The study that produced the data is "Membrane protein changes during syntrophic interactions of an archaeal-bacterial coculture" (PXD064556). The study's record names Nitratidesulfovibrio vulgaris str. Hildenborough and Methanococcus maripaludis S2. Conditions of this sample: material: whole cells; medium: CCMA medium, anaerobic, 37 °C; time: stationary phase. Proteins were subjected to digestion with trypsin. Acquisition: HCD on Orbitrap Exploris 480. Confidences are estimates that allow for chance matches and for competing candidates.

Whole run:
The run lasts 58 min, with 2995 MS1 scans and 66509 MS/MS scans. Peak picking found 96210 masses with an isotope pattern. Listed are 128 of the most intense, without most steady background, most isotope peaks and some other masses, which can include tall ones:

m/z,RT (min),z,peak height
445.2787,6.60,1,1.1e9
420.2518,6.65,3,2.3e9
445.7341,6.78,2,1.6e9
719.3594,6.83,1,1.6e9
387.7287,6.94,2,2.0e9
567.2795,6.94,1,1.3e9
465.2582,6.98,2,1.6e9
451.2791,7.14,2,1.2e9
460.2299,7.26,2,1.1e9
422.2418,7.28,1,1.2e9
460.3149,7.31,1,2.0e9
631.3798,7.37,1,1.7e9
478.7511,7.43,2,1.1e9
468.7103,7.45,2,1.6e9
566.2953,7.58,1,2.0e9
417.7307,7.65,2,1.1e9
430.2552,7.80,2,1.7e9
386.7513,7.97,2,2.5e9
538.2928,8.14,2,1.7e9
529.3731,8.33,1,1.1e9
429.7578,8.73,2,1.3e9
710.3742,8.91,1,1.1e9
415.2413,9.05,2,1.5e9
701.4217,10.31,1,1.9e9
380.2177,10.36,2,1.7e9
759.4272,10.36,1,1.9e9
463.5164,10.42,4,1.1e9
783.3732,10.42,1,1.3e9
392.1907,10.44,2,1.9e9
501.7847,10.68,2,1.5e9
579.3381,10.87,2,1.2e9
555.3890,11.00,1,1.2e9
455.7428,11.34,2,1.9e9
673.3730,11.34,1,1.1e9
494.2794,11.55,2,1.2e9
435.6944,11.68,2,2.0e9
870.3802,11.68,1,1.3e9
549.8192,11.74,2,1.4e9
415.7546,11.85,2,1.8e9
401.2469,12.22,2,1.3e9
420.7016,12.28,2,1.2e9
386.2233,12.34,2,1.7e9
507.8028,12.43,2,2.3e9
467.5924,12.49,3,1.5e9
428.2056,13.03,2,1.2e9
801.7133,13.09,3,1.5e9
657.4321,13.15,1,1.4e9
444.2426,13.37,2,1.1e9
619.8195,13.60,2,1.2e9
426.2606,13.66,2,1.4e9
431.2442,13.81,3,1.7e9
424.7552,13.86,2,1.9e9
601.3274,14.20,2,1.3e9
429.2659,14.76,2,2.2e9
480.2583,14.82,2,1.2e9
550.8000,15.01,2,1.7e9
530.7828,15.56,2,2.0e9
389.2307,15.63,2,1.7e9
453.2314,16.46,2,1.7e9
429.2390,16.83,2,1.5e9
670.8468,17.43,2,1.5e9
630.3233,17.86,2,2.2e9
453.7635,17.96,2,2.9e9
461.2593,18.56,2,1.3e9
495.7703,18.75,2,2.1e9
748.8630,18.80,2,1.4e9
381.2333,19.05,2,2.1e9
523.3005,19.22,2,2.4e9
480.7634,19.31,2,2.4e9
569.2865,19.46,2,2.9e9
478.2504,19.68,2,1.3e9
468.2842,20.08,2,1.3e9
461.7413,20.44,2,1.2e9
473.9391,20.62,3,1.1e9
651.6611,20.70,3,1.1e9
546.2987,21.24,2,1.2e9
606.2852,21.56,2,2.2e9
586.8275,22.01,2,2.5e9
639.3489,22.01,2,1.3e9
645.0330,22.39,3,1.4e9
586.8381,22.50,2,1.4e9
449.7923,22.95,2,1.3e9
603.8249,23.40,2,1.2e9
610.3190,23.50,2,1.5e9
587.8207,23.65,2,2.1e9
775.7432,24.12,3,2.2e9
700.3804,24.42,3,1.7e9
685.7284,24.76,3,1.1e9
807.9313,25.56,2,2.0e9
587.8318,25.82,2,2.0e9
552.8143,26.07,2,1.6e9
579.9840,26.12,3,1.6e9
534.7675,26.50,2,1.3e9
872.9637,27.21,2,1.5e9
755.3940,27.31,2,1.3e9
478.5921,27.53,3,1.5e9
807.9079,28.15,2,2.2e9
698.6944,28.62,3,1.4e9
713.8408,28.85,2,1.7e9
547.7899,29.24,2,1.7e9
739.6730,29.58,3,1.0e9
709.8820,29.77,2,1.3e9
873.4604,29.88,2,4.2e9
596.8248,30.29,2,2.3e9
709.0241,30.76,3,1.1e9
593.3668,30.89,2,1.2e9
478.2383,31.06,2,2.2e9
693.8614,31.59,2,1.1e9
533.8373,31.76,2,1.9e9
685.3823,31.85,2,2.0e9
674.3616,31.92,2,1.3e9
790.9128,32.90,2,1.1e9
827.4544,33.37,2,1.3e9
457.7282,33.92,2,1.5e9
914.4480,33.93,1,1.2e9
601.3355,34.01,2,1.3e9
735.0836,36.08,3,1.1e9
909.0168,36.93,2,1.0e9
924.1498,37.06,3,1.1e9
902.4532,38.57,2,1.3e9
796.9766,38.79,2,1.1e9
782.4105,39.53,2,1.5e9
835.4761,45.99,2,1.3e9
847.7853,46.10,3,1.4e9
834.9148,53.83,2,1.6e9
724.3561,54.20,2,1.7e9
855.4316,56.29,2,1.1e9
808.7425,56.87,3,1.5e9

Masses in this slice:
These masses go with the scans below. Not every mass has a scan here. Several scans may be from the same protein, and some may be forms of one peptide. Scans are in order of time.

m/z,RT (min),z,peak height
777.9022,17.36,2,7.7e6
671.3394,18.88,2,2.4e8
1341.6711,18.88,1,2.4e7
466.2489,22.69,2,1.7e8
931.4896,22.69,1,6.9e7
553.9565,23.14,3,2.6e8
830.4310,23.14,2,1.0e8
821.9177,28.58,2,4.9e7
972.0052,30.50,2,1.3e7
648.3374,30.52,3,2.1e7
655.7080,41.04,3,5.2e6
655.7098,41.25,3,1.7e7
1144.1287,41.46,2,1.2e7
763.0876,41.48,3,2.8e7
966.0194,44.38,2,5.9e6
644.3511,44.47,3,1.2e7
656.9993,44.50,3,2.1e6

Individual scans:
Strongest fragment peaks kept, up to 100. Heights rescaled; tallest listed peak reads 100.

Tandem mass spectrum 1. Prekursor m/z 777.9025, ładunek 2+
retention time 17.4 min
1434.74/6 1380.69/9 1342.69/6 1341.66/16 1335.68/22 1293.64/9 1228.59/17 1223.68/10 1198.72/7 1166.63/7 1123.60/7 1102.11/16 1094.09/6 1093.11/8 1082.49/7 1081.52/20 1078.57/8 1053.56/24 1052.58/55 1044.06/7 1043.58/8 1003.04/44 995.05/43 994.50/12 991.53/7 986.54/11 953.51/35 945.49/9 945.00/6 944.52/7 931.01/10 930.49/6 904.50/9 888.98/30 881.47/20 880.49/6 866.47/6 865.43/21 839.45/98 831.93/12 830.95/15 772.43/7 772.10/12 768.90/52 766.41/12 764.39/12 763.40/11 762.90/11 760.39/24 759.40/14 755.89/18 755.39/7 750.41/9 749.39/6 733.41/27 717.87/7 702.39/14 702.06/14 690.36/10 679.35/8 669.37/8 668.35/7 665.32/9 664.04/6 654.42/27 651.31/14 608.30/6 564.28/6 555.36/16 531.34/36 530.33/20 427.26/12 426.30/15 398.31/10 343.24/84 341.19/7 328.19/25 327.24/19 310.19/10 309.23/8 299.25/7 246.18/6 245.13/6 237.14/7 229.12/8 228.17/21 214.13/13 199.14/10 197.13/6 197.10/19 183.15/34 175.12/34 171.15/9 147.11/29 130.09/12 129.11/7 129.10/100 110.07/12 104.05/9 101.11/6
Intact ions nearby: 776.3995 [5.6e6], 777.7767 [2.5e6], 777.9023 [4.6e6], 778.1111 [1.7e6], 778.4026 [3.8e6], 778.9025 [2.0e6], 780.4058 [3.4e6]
Proposed sequence: GRIFSETLSSSQSR
Probability: 99%
Interpreted peaks: 129.11 is R immonium; 175.12 is y1; 197.10 is b2-NH3; 214.13 is b2; 245.13 is y2-NH3; 310.19 is b3-NH3; 564.28 is y5; 651.31 is y6; 690.36 is b6; 749.39 is y13(2+); 764.39 is y7; 768.90 is precursor-H2O(2+); 865.43 is y8; 904.50 is b8; 991.53 is b9; 994.50 is y9; 1078.57 is b10; 1081.52 is y10; 1228.59 is y11; 1293.64 is b12; 1341.66 is y12; 1380.69 is b13

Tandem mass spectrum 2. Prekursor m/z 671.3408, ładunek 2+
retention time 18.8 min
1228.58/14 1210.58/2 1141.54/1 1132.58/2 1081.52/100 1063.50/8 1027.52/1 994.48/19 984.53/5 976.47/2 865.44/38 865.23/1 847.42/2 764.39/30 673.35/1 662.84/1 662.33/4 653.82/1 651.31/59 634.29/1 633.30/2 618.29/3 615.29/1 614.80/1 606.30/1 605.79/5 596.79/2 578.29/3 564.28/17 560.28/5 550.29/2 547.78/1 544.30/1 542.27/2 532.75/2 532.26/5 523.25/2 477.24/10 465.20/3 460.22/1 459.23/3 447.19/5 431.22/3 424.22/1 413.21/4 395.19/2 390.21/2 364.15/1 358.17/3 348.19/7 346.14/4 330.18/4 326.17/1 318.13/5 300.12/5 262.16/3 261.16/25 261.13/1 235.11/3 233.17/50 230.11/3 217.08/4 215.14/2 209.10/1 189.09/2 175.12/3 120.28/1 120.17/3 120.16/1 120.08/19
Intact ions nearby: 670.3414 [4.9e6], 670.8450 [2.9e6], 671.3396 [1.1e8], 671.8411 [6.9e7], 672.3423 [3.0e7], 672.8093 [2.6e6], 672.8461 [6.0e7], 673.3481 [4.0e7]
Compared with scan 1, the neutral mass is about 213.12 Da lighter. The peaks in common include that scan's y1, y5, y6, y7, y9, y10 and y11. Shifted by that mass: that scan's b10 to 865.44 (b8 here).
Proposed sequence: IFSETLSSSQSR
Probability: 99%
Interpreted peaks: 120.08 is F immonium; 175.12 is y1; 189.09 is int. SE-CO; 215.14 is int. TL; 217.08 is int. SE; 233.17 is a2; 235.11 is int. FS; 261.16 is b2; 300.12 is int. SET-H2O; 318.13 is int. SET; 330.18 is b3-H2O; 346.14 is int. FSE-H2O; 348.19 is b3; 364.15 is int. FSE; 390.21 is y3; 424.22 is y8-H2O(2+); 459.23 is b4-H2O; 460.22 is y4-NH3; 465.20 is int. FSET; 532.26 is y10-H2O(2+); 532.75 is y10-NH3(2+); 550.29 is a5; 560.28 is b5-H2O; 564.28 is y5; 578.29 is b5; 605.79 is y11-H2O(2+); 614.80 is y11(2+); 633.30 is y6-H2O; 634.29 is y6-NH3; 651.31 is y6; 662.33 is precursor-H2O(2+); 673.35 is b6-H2O; 764.39 is y7; 847.42 is b8-H2O; 865.44 is b8; 976.47 is y9-H2O; 994.48 is y9; 1063.50 is b10-NH3; 1081.52 is y10; 1210.58 is y11-H2O; 1228.58 is y11

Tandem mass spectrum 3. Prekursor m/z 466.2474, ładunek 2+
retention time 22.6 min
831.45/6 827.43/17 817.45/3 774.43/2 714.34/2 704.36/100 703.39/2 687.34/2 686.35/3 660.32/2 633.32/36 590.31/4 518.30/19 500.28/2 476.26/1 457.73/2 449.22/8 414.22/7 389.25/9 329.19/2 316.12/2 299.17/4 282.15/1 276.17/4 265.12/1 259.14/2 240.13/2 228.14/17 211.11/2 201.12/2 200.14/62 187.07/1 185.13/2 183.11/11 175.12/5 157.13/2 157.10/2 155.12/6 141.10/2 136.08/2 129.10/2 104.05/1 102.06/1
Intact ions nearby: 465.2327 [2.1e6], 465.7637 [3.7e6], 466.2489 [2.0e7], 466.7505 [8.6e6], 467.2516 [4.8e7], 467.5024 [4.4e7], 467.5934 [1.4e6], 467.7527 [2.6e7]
Proposed sequence: NLADELTR
Probability: 99%
Interpreted peaks: 102.06 is E immonium; 157.13 is int. LA-CO; 175.12 is y1; 185.13 is int. LA; 187.07 is int. AD; 200.14 is a2; 211.11 is b2-NH3; 228.14 is b2; 259.14 is y2-NH3; 276.17 is y2; 282.15 is b3-NH3; 299.17 is b3; 316.12 is int. ADE; 389.25 is y3; 457.73 is precursor-NH3(2+); 500.28 is y4-H2O; 518.30 is y4; 633.32 is y5; 686.35 is y6-H2O; 704.36 is y6; 817.45 is y7
Apparently also in the isolation window: VGAINFGPR, 2+, precursor 465.77. Ions: 157.10 is b2; 329.19 is y3; 476.26 is y4; 590.31 is y5; 703.39 is y6; 774.43 is y7; 831.45 is y8

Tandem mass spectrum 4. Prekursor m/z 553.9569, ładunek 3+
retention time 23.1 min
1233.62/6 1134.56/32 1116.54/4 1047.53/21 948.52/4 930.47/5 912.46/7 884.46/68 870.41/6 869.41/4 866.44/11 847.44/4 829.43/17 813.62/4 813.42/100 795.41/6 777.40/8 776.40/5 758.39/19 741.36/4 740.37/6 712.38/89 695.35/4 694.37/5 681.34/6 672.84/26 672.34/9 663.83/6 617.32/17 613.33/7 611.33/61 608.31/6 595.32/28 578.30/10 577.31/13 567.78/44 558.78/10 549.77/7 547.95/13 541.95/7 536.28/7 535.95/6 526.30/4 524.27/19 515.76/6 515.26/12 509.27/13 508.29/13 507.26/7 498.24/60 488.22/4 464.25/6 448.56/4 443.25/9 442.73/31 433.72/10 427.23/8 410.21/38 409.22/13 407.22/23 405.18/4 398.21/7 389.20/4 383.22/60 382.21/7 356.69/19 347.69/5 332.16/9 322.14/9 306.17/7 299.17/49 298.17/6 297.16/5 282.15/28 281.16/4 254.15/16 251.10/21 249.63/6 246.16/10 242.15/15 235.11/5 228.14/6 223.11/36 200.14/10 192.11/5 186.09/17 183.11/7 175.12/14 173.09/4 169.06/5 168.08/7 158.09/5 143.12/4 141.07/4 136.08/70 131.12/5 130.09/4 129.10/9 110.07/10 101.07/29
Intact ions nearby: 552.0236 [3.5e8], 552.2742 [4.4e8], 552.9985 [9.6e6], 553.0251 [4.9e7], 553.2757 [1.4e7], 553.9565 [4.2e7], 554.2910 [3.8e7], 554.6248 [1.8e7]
Proposed sequence: QGLQVSYATTLDHAR
Probability: 99%
Interpreted peaks: 101.07 is a1; 110.07 is H immonium; 136.08 is Y immonium; 158.09 is a2; 168.08 is b2-H2O; 169.06 is b2-NH3; 173.09 is int. AT; 175.12 is y1; 186.09 is b2; 192.11 is y3(2+); 200.14 is int. QV-CO; 223.11 is int. SY-CO; 228.14 is int. QV; 235.11 is int. YA; 242.15 is int. LQ; 246.16 is y2; 249.63 is y4(2+); 251.10 is int. SY; 281.16 is b3-H2O; 282.15 is b3-NH3; 297.16 is y5-H2O(2+); 299.17 is b3; 306.17 is y5(2+); 322.14 is int. SYA; 347.69 is y6-H2O(2+); 356.69 is y6(2+); 383.22 is y3; 398.21 is y7-H2O(2+); 407.22 is y7(2+); 409.22 is b4-H2O; 410.21 is b4-NH3; 427.23 is b4; 433.72 is y8-H2O(2+); 442.73 is y8(2+); 498.24 is y4; 508.29 is b5-H2O; 509.27 is b5-NH3; 515.26 is y9-H2O(2+); 515.76 is y9-NH3(2+); 524.27 is y9(2+); 526.30 is b5; 547.95 is precursor-H2O(3+); 558.78 is y10-H2O(2+); 567.78 is y10(2+); 595.32 is b6-H2O; 608.31 is y11-H2O(2+); 611.33 is y5; 617.32 is y11(2+); 672.34 is y12-H2O(2+); 672.84 is y12-NH3(2+); 694.37 is y6-H2O; 695.35 is y6-NH3; 712.38 is y6; 758.39 is b7-H2O; 776.40 is b7; 795.41 is y7-H2O; 813.42 is y7; 829.43 is b8-H2O; 847.44 is b8; 884.46 is y8; 930.47 is b9-H2O; 1047.53 is y9; 1116.54 is y10-H2O; 1134.56 is y10

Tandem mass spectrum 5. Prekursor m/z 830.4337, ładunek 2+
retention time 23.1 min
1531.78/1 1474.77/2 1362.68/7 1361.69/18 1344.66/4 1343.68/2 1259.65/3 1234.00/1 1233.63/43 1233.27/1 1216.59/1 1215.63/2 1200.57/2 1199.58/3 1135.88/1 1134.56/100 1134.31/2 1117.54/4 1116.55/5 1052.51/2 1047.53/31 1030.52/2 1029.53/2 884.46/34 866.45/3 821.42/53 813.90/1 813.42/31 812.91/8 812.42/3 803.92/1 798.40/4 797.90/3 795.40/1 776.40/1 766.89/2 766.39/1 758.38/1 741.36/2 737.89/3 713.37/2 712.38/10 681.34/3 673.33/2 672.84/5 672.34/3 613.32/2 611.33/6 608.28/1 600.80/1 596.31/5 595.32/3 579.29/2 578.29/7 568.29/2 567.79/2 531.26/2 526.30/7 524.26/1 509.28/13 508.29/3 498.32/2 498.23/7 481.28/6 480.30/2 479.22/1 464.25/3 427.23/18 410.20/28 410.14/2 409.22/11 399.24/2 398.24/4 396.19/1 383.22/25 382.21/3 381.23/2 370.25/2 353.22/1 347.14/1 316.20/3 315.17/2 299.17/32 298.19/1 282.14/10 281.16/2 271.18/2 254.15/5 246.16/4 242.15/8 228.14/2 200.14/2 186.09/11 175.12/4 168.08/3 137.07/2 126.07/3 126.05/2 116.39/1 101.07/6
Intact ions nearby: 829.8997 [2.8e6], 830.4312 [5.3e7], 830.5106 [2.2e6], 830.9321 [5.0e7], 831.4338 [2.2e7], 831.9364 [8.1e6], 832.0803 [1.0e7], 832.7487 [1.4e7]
Same neutral mass as scan 4, at another charge and at about the same time. Recurring here: scan 4's y5, y6, y7, y8, y9, y9(2+), y10 and y10(2+).
Proposed sequence: QGLQVSYATTLDHAR
Probability: 99%
Interpreted peaks: 101.07 is a1; 168.08 is b2-H2O; 175.12 is y1; 186.09 is b2; 200.14 is int. QV-CO; 228.14 is int. QV; 242.15 is int. LQ; 246.16 is y2; 271.18 is a3; 281.16 is b3-H2O; 282.14 is b3-NH3; 299.17 is b3; 315.17 is int. QVS; 383.22 is y3; 398.24 is int. GLQV; 399.24 is a4; 409.22 is b4-H2O; 410.20 is b4-NH3; 427.23 is b4; 508.29 is b5-H2O; 509.28 is b5-NH3; 524.26 is y9(2+); 526.30 is b5; 567.79 is y10(2+); 568.29 is y10(2+) 13C; 595.32 is b6-H2O; 596.31 is b6-NH3; 611.33 is y5; 613.32 is b6; 672.34 is y12-H2O(2+); 672.84 is y12-NH3(2+); 681.34 is y12(2+); 712.38 is y6; 737.89 is y13(2+); 758.38 is b7-H2O; 766.39 is y14(2+); 766.89 is y14(2+) 13C; 776.40 is b7; 795.40 is y7-H2O; 813.42 is y7; 821.42 is precursor-H2O(2+); 866.45 is y8-H2O; 884.46 is y8; 1029.53 is y9-H2O; 1030.52 is y9-H2O 13C; 1047.53 is y9; 1116.55 is y10-H2O; 1117.54 is y10-NH3; 1134.56 is y10; 1215.63 is y11-H2O; 1216.59 is y11-NH3; 1233.63 is y11; 1259.65 is b12-H2O; 1343.68 is y12-H2O; 1344.66 is y12-NH3; 1361.69 is y12; 1474.77 is y13; 1531.78 is y14

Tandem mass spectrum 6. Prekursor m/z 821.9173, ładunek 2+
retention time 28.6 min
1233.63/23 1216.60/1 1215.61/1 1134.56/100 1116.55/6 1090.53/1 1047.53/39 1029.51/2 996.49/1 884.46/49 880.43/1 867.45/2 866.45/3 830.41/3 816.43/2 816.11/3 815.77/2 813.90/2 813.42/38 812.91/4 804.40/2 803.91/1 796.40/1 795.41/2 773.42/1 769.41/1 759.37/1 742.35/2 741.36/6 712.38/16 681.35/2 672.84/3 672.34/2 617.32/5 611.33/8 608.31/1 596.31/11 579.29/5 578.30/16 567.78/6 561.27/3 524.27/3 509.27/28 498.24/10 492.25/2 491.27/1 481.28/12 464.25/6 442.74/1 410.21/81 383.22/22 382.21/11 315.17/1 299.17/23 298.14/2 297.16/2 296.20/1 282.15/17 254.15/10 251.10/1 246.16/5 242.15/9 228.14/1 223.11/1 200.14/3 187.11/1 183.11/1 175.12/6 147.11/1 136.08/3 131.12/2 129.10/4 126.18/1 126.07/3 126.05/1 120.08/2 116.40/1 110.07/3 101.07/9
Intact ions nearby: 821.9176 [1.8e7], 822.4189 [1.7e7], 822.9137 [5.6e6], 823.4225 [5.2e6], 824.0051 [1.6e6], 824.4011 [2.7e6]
Compared with scan 4, the neutral mass is about 17.03 Da lighter. Shared peaks include that scan's y7, y8, y8(2+), y9, y9(2+), y10, y10(2+) and y11(2+). Shifted by that mass: scan 4's b3 to 282.15, b4 to 410.21, b5 to 509.27, b7 to 759.37, b8 to 830.41.
Proposed sequence: [Gln->pyro-Glu]-QGLQVSYATTLDHAR
Probability: 99%
Interpreted peaks: 101.07 is Q immonium; 110.07 is H immonium; 136.08 is Y immonium; 175.12 is y1; 187.11 is int. VS; 200.14 is int. QV-CO; 223.11 is int. SY-CO; 228.14 is int. QV; 242.15 is int. LQ; 246.16 is y2; 251.10 is int. SY; 254.15 is a3; 282.15 is b3; 297.16 is int. QVS-H2O; 299.17 is int. GLQ; 315.17 is int. QVS; 382.21 is a4; 383.22 is y3; 410.21 is b4; 442.74 is y8(2+); 481.28 is a5; 491.27 is b5-H2O; 492.25 is b5-NH3; 498.24 is y4; 509.27 is b5; 524.27 is y9(2+); 567.78 is y10(2+); 578.30 is b6-H2O; 596.31 is b6; 608.31 is y11-H2O(2+); 611.33 is y5; 617.32 is y11(2+); 672.34 is y12-H2O(2+); 672.84 is y12-NH3(2+); 681.35 is y12(2+); 712.38 is y6; 741.36 is b7-H2O; 759.37 is b7; 795.41 is y7-H2O; 796.40 is y7-NH3; 812.91 is precursor-H2O(2+); 813.42 is y7; 830.41 is b8; 866.45 is y8-H2O; 884.46 is y8; 1029.51 is y9-H2O; 1047.53 is y9; 1116.55 is y10-H2O; 1134.56 is y10; 1215.61 is y11-H2O; 1216.60 is y11-NH3; 1233.63 is y11

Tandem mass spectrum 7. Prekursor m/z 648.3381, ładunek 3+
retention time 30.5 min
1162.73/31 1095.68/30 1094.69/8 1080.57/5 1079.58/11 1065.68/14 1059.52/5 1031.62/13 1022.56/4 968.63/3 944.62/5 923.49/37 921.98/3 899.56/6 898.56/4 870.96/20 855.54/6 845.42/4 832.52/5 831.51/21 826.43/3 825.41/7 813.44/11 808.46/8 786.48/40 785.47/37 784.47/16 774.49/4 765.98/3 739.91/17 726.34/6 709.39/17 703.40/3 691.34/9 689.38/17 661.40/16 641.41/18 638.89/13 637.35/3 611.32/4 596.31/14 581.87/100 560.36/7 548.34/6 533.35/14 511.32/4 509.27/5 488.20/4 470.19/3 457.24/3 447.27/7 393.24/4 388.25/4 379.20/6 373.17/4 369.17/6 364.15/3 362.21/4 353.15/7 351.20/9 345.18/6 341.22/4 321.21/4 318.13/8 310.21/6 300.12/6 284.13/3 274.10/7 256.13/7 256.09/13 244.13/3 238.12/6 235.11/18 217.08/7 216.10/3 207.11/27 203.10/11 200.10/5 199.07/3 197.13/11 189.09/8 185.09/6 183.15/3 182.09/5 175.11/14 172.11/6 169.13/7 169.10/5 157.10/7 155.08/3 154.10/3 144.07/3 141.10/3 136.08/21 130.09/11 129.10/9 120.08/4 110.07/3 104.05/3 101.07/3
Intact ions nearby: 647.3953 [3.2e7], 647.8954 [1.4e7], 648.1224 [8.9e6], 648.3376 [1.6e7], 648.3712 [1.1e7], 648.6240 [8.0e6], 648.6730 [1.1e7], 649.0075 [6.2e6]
Proposed sequence: TTDFTSQMSLGITLSGRK
Probability: 99%
Interpreted peaks: 101.07 is Q immonium; 104.05 is M immonium; 120.08 is F immonium; 129.10 is y1-H2O; 130.09 is y1-NH3; 172.11 is y3-NH3(2+); 175.11 is a2; 185.09 is b2-H2O; 203.10 is b2; 300.12 is b3-H2O; 318.13 is b3; 364.15 is int. TDF; 447.27 is y4; 560.36 is y5; 637.35 is y12-NH3(2+); 661.40 is y6; 689.38 is y13(2+); 739.91 is y14(2+); 774.49 is y7; 813.44 is y15(2+); 831.51 is y8; 870.96 is y16(2+); 1031.62 is y10
Apparently also in the isolation window: AYVDKNPGVDPASIPPLTLPLKGAR, 4+, precursor 648.12. Ions: 235.11 is b2; 641.41 is y6; 691.34 is b6; 845.42 is b8; 855.54 is y8; 968.63 is y9; 1059.52 is b10; 1065.68 is y10

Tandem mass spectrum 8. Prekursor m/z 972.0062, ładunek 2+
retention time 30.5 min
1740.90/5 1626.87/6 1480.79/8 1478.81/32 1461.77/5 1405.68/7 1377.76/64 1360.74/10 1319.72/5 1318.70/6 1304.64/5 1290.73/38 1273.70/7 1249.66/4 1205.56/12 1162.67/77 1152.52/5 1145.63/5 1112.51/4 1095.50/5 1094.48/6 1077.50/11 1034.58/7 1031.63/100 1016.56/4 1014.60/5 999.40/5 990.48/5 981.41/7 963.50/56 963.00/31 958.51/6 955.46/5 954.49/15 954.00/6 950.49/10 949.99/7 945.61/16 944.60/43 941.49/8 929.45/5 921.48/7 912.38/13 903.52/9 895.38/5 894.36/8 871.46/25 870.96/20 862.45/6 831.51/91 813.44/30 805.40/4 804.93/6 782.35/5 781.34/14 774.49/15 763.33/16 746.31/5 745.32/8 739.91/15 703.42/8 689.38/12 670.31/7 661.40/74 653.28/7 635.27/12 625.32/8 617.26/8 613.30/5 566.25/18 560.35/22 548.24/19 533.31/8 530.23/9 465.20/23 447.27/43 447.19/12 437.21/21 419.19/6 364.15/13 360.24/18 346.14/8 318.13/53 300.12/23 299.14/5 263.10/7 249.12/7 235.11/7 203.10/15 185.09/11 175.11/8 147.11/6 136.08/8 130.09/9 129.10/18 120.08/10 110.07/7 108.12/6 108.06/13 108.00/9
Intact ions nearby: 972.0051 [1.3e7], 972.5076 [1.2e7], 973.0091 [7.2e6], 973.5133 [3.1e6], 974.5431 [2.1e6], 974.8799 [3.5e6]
Same neutral mass as scan 7, in a different charge state and at about the same time. The peaks in common include that scan's y6, y7, y8, y10, y13(2+), y14(2+), y15(2+) and y16(2+).
Proposed sequence: TTDFTSQMSLGITLSGRK
Probability: 99%
Interpreted peaks: 120.08 is F immonium; 129.10 is y1-H2O; 130.09 is y1-NH3; 147.11 is y1; 175.11 is a2; 185.09 is b2-H2O; 203.10 is b2; 235.11 is int. DF-CO; 249.12 is int. FT; 263.10 is int. DF; 300.12 is b3-H2O; 318.13 is b3; 346.14 is int. TDF-H2O; 360.24 is y3; 364.15 is int. TDF; 437.21 is a4; 447.19 is b4-H2O; 447.27 is y4; 465.20 is b4; 548.24 is b5-H2O; 560.35 is y5; 566.25 is b5; 635.27 is b6-H2O; 653.28 is b6; 661.40 is y6; 689.38 is y13(2+); 739.91 is y14(2+); 763.33 is b7-H2O; 774.49 is y7; 781.34 is b7; 804.93 is y15-NH3(2+); 813.44 is y15(2+); 831.51 is y8; 862.45 is y16-NH3(2+); 870.96 is y16(2+); 871.46 is y16(2+) 13C; 912.38 is b8; 921.48 is y17(2+); 944.60 is y9; 963.00 is precursor-H2O(2+); 963.50 is precursor-H2O(2+) 13C; 981.41 is b9-H2O; 1014.60 is y10-NH3; 1031.63 is y10; 1094.48 is b10-H2O; 1162.67 is y11; 1273.70 is y12-NH3; 1290.73 is y12; 1360.74 is y13-NH3; 1377.76 is y13; 1461.77 is y14-NH3; 1478.81 is y14; 1740.90 is y16

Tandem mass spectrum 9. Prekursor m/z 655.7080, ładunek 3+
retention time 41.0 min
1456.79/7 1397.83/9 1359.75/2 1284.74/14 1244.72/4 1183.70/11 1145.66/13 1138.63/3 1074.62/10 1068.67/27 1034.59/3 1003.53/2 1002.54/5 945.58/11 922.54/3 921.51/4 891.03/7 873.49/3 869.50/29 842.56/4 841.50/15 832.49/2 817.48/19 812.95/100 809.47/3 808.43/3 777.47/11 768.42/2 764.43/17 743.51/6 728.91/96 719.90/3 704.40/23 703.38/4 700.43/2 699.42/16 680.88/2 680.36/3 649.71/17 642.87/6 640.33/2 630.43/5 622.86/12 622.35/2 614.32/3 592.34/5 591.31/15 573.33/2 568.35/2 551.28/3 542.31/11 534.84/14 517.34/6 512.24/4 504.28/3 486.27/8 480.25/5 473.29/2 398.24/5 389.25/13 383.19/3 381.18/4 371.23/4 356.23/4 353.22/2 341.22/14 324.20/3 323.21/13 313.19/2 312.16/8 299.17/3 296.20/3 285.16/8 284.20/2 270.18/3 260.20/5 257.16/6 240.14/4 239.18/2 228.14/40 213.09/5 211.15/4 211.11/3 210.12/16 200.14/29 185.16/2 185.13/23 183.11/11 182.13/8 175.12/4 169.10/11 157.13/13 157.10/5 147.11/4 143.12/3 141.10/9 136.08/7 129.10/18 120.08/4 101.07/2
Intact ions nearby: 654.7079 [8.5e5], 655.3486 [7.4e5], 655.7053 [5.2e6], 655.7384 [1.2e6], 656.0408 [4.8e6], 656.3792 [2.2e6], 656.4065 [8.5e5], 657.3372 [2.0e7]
Proposed sequence: QVIPAPDVAEKLLSDTLR
Probability: 99%
Interpreted peaks: 101.07 is a1; 141.10 is int. PA-CO; 169.10 is int. PA; 175.12 is y1; 200.14 is a2; 210.12 is b2-H2O; 211.11 is b2-NH3; 211.15 is int. IP; 213.09 is int. PD; 228.14 is b2; 312.16 is int. PDV; 323.21 is b3-H2O; 324.20 is b3-NH3; 341.22 is b3; 353.22 is int. EKL-H2O; 371.23 is int. EKL; 381.18 is int. PAPD; 383.19 is int. APDV; 389.25 is y3; 473.29 is y8(2+); 480.25 is int. PAPDV; 486.27 is y4-H2O; 504.28 is y4; 512.24 is int. PDVAE; 542.31 is y15(3+); 551.28 is int. PAPDVA; 573.33 is y10(2+); 591.31 is y5; 622.35 is b12-H2O(2+); 622.86 is y11(2+); 640.33 is int. PDVAEK; 649.71 is precursor-H2O(3+); 703.38 is b7-H2O; 704.40 is y6; 719.90 is y13-H2O(2+); 728.91 is y13(2+); 764.43 is y14(2+); 812.95 is y15(2+); 817.48 is y7; 869.50 is y16(2+); 873.49 is b9-H2O; 945.58 is y8; 1002.54 is b10-H2O; 1003.53 is b10-NH3; 1074.62 is y9; 1145.66 is y10; 1244.72 is y11; 1359.75 is y12; 1456.79 is y13
Apparently also in the isolation window: LAVGAGVLTDPEVLIKEIK, 3+, precursor 655.73. Ions: 147.11 is y1; 185.13 is b2; 260.20 is y2; 284.20 is b3; 517.34 is y4; 568.35 is b7; 630.43 is y5; 743.51 is y6; 1068.67 is y9; 1183.70 is y10; 1284.74 is y11; 1397.83 is y12

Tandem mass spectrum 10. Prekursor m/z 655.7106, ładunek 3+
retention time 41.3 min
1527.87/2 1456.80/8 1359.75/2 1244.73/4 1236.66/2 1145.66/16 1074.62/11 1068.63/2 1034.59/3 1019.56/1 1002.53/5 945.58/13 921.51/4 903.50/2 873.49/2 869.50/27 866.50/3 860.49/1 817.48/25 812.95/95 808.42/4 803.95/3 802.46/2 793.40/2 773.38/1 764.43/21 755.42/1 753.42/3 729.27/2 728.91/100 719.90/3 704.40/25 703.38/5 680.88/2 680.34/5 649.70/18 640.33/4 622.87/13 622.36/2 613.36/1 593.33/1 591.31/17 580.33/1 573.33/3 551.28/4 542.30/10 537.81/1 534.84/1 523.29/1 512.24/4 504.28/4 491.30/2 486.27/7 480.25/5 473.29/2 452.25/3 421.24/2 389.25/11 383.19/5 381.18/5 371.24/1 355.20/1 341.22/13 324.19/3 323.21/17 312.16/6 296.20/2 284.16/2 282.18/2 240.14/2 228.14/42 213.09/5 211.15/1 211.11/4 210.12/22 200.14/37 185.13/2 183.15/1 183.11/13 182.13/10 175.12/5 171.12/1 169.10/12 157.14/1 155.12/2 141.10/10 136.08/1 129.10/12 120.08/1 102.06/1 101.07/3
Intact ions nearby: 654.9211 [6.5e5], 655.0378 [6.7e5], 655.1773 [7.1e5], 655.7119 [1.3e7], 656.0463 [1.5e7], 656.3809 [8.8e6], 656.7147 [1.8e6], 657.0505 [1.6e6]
Same precursor as scan 9 and at about the same time. Recurring here: that scan's y11(2+), y12, y13, y13(2+), y14(2+), y15(2+), y15(3+) and y16(2+).
Proposed sequence: QVIPAPDVAEKLLSDTLR
Probability: 99%
Interpreted peaks: 101.07 is a1; 102.06 is E immonium; 141.10 is int. PA-CO; 169.10 is int. PA; 171.12 is int. VA; 175.12 is y1; 183.15 is int. IP-CO; 200.14 is a2; 210.12 is b2-H2O; 211.11 is b2-NH3; 211.15 is int. IP; 213.09 is int. PD; 228.14 is b2; 282.18 is int. IPA; 312.16 is int. PDV; 323.21 is b3-H2O; 324.19 is b3-NH3; 341.22 is b3; 381.18 is int. PAPD; 383.19 is int. APDV; 389.25 is y3; 421.24 is b4-NH3; 473.29 is y8(2+); 480.25 is int. PAPDV; 486.27 is y4-H2O; 491.30 is b5-H2O; 504.28 is y4; 512.24 is int. PDVAE; 537.81 is y9(2+); 542.30 is y15(3+); 551.28 is int. PAPDVA; 573.33 is y10(2+); 591.31 is y5; 622.36 is b12-H2O(2+); 622.87 is y11(2+); 640.33 is int. PDVAEK; 649.70 is precursor-H2O(3+); 703.38 is b7-H2O; 704.40 is y6; 719.90 is y13-H2O(2+); 728.91 is y13(2+); 755.42 is y14-H2O(2+); 764.43 is y14(2+); 802.46 is b8-H2O; 803.95 is y15-H2O(2+); 812.95 is y15(2+); 817.48 is y7; 860.49 is y16-H2O(2+); 869.50 is y16(2+); 873.49 is b9-H2O; 945.58 is y8; 1002.53 is b10-H2O; 1074.62 is y9; 1145.66 is y10; 1244.73 is y11; 1359.75 is y12; 1456.80 is y13

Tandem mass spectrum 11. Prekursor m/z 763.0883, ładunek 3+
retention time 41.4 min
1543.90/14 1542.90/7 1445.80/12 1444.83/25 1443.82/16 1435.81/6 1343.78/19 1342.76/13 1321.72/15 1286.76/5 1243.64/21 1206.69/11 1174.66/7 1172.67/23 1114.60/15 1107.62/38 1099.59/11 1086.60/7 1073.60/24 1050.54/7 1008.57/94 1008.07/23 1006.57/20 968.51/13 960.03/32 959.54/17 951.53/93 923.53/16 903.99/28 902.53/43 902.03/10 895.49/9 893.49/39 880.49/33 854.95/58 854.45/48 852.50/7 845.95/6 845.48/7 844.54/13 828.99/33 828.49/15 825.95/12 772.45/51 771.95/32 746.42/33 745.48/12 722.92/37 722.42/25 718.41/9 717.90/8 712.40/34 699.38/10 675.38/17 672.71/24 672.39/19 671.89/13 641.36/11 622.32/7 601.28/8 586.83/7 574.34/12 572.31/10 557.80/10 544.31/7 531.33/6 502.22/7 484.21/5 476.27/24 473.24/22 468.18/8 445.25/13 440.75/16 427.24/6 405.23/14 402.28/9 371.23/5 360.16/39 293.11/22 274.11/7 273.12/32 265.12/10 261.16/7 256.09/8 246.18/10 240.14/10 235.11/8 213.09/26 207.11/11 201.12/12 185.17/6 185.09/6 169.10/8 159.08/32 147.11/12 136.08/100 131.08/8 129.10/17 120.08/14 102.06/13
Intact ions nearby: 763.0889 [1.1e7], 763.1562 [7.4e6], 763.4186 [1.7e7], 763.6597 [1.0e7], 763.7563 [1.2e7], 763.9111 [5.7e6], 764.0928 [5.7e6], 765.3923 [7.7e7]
Proposed sequence: TGNPDFIVTGIVNDVTLREVK
Probability: 99%
Interpreted peaks: 102.06 is E immonium; 120.08 is F immonium; 129.10 is y1-H2O; 131.08 is a2; 147.11 is y1; 159.08 is b2; 246.18 is y2; 256.09 is b3-NH3; 273.12 is b3; 468.18 is b5-NH3; 531.33 is y4; 586.83 is y10(2+); 671.89 is y12(2+); 672.39 is y12(2+) 13C; 722.42 is y13(2+); 722.92 is y13(2+) 13C; 771.95 is y14(2+); 772.45 is y14(2+) 13C; 828.49 is y15(2+); 844.54 is y7; 902.03 is y16(2+); 959.54 is y8; 1008.07 is y18(2+); 1073.60 is y9; 1172.67 is y10; 1342.76 is y12; 1343.78 is y12 13C; 1443.82 is y13; 1444.83 is y13 13C; 1542.90 is y14

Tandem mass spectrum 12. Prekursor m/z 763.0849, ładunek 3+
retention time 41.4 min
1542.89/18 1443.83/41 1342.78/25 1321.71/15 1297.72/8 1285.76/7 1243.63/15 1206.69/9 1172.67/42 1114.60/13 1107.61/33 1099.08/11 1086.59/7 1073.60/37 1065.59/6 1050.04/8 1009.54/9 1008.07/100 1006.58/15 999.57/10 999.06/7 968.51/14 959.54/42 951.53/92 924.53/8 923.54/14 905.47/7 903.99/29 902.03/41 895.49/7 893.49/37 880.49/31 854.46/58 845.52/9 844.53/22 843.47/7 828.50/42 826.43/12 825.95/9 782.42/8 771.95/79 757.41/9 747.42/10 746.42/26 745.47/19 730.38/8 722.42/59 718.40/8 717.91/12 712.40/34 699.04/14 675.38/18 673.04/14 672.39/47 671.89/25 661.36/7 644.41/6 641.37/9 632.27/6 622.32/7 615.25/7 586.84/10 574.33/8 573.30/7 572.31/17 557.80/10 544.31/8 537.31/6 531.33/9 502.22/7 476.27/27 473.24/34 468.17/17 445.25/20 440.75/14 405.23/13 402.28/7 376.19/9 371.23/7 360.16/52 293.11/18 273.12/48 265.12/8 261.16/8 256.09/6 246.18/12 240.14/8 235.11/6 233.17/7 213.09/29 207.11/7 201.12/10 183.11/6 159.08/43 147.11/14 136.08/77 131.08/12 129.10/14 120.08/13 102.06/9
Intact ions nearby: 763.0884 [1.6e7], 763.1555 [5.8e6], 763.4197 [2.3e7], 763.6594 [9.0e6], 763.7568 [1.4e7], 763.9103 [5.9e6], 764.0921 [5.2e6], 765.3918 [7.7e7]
The same precursor as scan 11 and at about the same time. Shared peaks include that scan's y12(2+), y13, y13(2+), y14, y14(2+), y15(2+), y16(2+) and y18(2+).
Proposed sequence: TGNPDFIVTGIVNDVTLREVK
Probability: 99%
Interpreted peaks: 102.06 is E immonium; 120.08 is F immonium; 129.10 is y1-H2O; 131.08 is a2; 147.11 is y1; 159.08 is b2; 183.11 is int. VT-H2O; 201.12 is int. VT; 213.09 is int. PD; 233.17 is int. FI-CO; 246.18 is y2; 256.09 is b3-NH3; 261.16 is int. FI; 273.12 is b3; 360.16 is int. PDF; 371.23 is int. IVTG; 376.19 is int. DFI; 468.17 is b5-NH3; 473.24 is int. PDFI; 531.33 is y4; 537.31 is y9(2+); 572.31 is int. PDFIV; 586.84 is y10(2+); 615.25 is b6-NH3; 632.27 is b6; 644.41 is y5; 671.89 is y12(2+); 672.39 is y18(3+); 722.42 is y13(2+); 757.41 is precursor-NH3(3+); 771.95 is y14(2+); 828.50 is y15(2+); 844.53 is y7; 902.03 is y16(2+); 999.06 is y18-H2O(2+); 1008.07 is y18(2+); 1073.60 is y9; 1172.67 is y10; 1285.76 is y11; 1342.78 is y12; 1443.83 is y13; 1542.89 is y14

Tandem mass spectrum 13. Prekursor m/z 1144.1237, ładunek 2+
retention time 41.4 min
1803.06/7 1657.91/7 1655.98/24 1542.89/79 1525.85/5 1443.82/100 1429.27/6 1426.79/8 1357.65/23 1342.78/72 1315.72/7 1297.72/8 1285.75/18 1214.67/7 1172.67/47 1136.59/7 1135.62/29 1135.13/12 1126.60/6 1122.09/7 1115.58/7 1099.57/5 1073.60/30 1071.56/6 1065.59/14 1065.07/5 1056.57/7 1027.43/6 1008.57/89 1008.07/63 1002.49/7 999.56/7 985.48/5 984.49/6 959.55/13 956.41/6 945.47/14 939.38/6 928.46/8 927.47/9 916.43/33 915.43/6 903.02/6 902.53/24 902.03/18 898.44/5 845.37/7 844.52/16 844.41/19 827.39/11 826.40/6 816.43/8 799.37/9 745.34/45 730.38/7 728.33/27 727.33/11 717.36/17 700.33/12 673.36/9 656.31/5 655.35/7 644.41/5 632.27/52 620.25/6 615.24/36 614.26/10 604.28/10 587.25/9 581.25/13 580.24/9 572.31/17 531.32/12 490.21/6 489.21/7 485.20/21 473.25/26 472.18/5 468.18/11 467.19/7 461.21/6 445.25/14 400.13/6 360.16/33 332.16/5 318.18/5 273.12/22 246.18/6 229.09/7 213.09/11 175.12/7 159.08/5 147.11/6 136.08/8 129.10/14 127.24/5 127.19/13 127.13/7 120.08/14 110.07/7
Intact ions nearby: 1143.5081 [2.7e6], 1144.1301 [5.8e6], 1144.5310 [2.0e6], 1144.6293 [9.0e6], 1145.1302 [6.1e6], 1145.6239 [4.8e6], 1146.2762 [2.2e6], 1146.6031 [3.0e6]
The same neutral mass as scan 12, in a different charge state and at about the same time. Recurring here: scan 12's y9, y10, y11, y12, y13, y14, y16(2+) and y18(2+).
Proposed sequence: TGNPDFIVTGIVNDVTLREVK
Probability: 99%
Interpreted peaks: 120.08 is F immonium; 129.10 is y1-H2O; 147.11 is y1; 159.08 is b2; 213.09 is int. PD; 246.18 is y2; 273.12 is b3; 360.16 is int. PDF; 467.19 is b5-H2O; 468.18 is b5-NH3; 485.20 is b5; 531.32 is y4; 572.31 is int. PDFIV; 604.28 is a6; 614.26 is b6-H2O; 615.24 is b6-NH3; 632.27 is b6; 644.41 is y5; 673.36 is int. PDFIVT; 728.33 is b7-NH3; 826.40 is b8-H2O; 827.39 is b8-NH3; 844.52 is y7; 902.03 is y16(2+); 902.53 is y16(2+) 13C; 927.47 is b9-H2O; 945.47 is b9; 959.55 is y8; 984.49 is b10-H2O; 985.48 is b10-NH3; 999.56 is y18-NH3(2+); 1002.49 is b10; 1008.07 is y18(2+); 1008.57 is y18(2+) 13C; 1056.57 is y9-NH3; 1073.60 is y9; 1115.58 is b11; 1135.13 is precursor-H2O(2+); 1135.62 is precursor-NH3(2+); 1172.67 is y10; 1285.75 is y11; 1342.78 is y12; 1426.79 is y13-NH3; 1443.82 is y13; 1525.85 is y14-NH3; 1542.89 is y14; 1655.98 is y15; 1803.06 is y16

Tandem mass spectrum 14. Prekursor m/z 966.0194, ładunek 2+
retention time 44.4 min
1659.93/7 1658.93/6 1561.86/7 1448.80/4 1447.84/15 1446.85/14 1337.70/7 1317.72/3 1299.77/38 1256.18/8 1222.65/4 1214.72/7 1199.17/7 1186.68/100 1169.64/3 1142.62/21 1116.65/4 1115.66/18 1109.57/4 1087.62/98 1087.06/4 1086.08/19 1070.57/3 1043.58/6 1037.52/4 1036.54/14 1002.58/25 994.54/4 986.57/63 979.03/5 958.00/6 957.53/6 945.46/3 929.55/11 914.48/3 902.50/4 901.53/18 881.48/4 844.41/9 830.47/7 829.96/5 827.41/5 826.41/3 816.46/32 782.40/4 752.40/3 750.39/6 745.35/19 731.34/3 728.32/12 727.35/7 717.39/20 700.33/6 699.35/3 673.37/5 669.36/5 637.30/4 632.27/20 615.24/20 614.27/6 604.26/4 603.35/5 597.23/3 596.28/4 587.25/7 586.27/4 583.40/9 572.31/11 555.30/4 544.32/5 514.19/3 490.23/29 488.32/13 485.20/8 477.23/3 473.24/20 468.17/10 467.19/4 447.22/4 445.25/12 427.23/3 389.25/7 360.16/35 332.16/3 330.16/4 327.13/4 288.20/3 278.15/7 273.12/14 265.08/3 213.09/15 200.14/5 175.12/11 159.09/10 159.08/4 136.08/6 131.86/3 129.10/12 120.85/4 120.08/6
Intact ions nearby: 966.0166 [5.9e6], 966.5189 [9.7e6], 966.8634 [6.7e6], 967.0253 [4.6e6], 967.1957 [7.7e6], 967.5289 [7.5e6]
Compared with scan 13, this peptide measures about 356.21 Da lighter. The peaks in common include scan 13's b2, b3, b5, b6 and b9. Moved by the same mass: scan 13's y4 to 175.12 (y1 here), y5 to 288.20 (y2 here), y7 to 488.32 (y4 here), y8 to 603.35 (y5 here), y9 to 717.39 (y6 here).
Proposed sequence: TGNPDFIVTGIVNDVTLR
Probability: 99%
Interpreted peaks: 120.08 is F immonium; 159.08 is b2; 175.12 is y1; 213.09 is int. PD; 273.12 is b3; 288.20 is y2; 327.13 is int. NPD; 360.16 is int. PDF; 389.25 is y3; 467.19 is b5-H2O; 468.17 is b5-NH3; 473.24 is int. PDFI; 485.20 is b5; 488.32 is y4; 544.32 is y10(2+); 572.31 is int. PDFIV; 603.35 is y5; 615.24 is b6-NH3; 632.27 is b6; 717.39 is y6; 727.35 is b7-H2O; 728.32 is b7-NH3; 745.35 is b7; 816.46 is y7; 826.41 is b8-H2O; 827.41 is b8-NH3; 829.96 is y15(2+); 830.47 is y15(2+) 13C; 844.41 is b8; 929.55 is y8; 945.46 is b9; 986.57 is y9; 1070.57 is y10-NH3; 1087.62 is y10; 1169.64 is y11-NH3; 1186.68 is y11; 1299.77 is y12; 1446.85 is y13; 1447.84 is y13 13C; 1561.86 is y14; 1658.93 is y15; 1659.93 is y15 13C
Apparently also in the isolation window: VPAKDQLELDIDPSYVITGNFPVVIR, 3+, precursor 966.87. Ions: 583.40 is y5; 881.48 is b8; 901.53 is y8; 1002.58 is y9; 1115.66 is y10; 1214.72 is y11; 1337.70 is b12

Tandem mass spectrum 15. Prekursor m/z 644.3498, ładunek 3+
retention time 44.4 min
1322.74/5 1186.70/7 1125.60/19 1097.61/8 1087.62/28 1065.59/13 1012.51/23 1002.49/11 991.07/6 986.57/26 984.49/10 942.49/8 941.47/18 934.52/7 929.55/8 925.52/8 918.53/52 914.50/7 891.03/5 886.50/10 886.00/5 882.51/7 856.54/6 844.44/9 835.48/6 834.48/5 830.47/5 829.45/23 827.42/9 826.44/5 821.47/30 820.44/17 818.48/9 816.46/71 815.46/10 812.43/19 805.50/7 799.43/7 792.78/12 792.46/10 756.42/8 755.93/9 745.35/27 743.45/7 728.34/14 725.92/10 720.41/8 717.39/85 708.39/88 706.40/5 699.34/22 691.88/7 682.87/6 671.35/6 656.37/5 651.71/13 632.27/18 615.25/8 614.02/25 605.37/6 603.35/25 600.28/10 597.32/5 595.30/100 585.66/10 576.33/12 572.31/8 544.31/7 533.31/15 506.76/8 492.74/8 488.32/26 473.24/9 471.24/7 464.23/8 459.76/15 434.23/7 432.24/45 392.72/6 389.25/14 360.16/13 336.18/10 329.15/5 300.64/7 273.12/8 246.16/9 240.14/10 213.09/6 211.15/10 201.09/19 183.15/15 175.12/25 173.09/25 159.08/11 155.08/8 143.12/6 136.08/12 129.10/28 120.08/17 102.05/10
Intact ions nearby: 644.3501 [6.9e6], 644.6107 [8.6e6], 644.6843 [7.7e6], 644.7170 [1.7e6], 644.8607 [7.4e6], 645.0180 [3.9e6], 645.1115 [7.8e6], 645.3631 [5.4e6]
The same neutral mass as scan 14, in a different charge state and at about the same time. The peaks in common include scan 14's y4, y5, y6, y7, y8, y9, y10 and y10(2+).
Proposed sequence: TGNPDFIVTGIVNDVTLR
Probability: 99%
Interpreted peaks: 120.08 is F immonium; 159.08 is b2; 175.12 is y1; 273.12 is b3; 329.15 is int. VND; 360.16 is int. PDF; 389.25 is y3; 473.24 is int. PDFI; 488.32 is y4; 544.31 is y10(2+); 572.31 is int. PDFIV; 603.35 is y5; 615.25 is b6-NH3; 632.27 is b6; 717.39 is y6; 745.35 is b7; 799.43 is y7-NH3; 816.46 is y7; 929.55 is y8; 986.57 is y9; 1002.49 is b10; 1087.62 is y10
Apparently also in the isolation window: AEENRVIEAIKEKFPLLYWAR, 4+, precursor 644.61. Ions: 201.09 is b2; 246.16 is y2; 432.24 is y3; 595.30 is y4; 600.28 is b5; 699.34 is b6; 708.39 is y5; 812.43 is b7; 821.47 is y6; 918.53 is y7; 941.47 is b8; 1012.51 is b9; 1065.59 is y8; 1125.60 is b10; 1322.74 is y10

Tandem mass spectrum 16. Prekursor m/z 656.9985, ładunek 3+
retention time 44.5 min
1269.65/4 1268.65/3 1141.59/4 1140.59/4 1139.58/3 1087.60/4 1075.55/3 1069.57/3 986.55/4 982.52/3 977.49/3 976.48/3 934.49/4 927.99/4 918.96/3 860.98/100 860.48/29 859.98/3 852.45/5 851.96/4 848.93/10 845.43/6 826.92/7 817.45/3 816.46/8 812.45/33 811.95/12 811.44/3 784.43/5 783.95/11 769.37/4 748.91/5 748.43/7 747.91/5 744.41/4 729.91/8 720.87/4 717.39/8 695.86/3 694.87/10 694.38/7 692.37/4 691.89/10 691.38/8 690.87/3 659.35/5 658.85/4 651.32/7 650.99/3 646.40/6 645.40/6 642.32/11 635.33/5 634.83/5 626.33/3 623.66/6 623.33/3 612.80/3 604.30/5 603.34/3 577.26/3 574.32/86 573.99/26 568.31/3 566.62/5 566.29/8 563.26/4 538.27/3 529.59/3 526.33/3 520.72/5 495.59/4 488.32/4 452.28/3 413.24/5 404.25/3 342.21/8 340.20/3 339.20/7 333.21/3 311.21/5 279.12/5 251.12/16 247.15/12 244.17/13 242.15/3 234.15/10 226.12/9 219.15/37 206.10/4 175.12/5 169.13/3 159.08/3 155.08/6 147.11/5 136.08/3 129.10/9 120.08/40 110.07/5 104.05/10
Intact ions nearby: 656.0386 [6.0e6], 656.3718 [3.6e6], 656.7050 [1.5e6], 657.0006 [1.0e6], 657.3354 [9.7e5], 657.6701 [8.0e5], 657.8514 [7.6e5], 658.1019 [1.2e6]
Proposed sequence: TGNPDFIVTGIVNDVTLR + a calcium ion in place of two protons (+37.947 Da) (site open)
Probability: 40%
Interpreted peaks: 120.08 is F immonium; 159.08 is b2; 175.12 is y1; 488.32 is y4; 566.29 is y15(3+); 603.34 is y5; 604.30 is y16(3+); 650.99 is precursor-H2O(3+); 651.32 is precursor-NH3(3+); 717.39 is y6; 816.46 is y7; 848.93 is y15(2+); 986.55 is y9; 1087.60 is y10

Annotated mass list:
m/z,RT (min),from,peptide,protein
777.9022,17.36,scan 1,GRIFSETLSSSQSR,"Lipoprotein, putative (Q72E18)"
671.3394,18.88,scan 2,IFSETLSSSQSR,"Lipoprotein, putative (Q72E18)"
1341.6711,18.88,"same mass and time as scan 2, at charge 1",IFSETLSSSQSR,"Lipoprotein, putative (Q72E18)"
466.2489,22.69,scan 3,NLADELTR,"Lipoprotein, putative (Q72E18)"
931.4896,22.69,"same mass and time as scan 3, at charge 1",NLADELTR,"Lipoprotein, putative (Q72E18)"
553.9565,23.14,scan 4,QGLQVSYATTLDHAR,"Lipoprotein, putative (Q72E18)"
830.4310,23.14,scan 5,QGLQVSYATTLDHAR,"Lipoprotein, putative (Q72E18)"
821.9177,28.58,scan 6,[Gln->pyro-Glu]-QGLQVSYATTLDHAR,"Lipoprotein, putative (Q72E18)"
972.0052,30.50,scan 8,TTDFTSQMSLGITLSGRK,"Lipoprotein, putative (Q72E18)"
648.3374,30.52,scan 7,TTDFTSQMSLGITLSGRK,"Lipoprotein, putative (Q72E18)"
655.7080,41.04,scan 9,QVIPAPDVAEKLLSDTLR,"Lipoprotein, putative (Q72E18)"
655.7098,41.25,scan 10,QVIPAPDVAEKLLSDTLR,"Lipoprotein, putative (Q72E18)"
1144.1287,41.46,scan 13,TGNPDFIVTGIVNDVTLREVK,"Lipoprotein, putative (Q72E18)"
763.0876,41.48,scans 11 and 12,TGNPDFIVTGIVNDVTLREVK,"Lipoprotein, putative (Q72E18)"
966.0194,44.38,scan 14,TGNPDFIVTGIVNDVTLR,"Lipoprotein, putative (Q72E18)"
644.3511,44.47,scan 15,TGNPDFIVTGIVNDVTLR,"Lipoprotein, putative (Q72E18)"
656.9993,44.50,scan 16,TGNPDFIVTGIVNDVTLR with a calcium ion in place of two protons (+37.947 Da); the site is not settled (only a guess),"Lipoprotein, putative (Q72E18), if the peptide is right"

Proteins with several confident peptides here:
- Scans 1, 2, 3, 4, 5, 6, 7, 8, 9, 10, 11, 12, 13, 14 and 15: 8 peptides of Lipoprotein, putative (DVU_0761, Q72E18, Nitratidesulfovibrio vulgaris). These scans cover residues 88-181 of its 196 residues. Scan 16 may belong here too.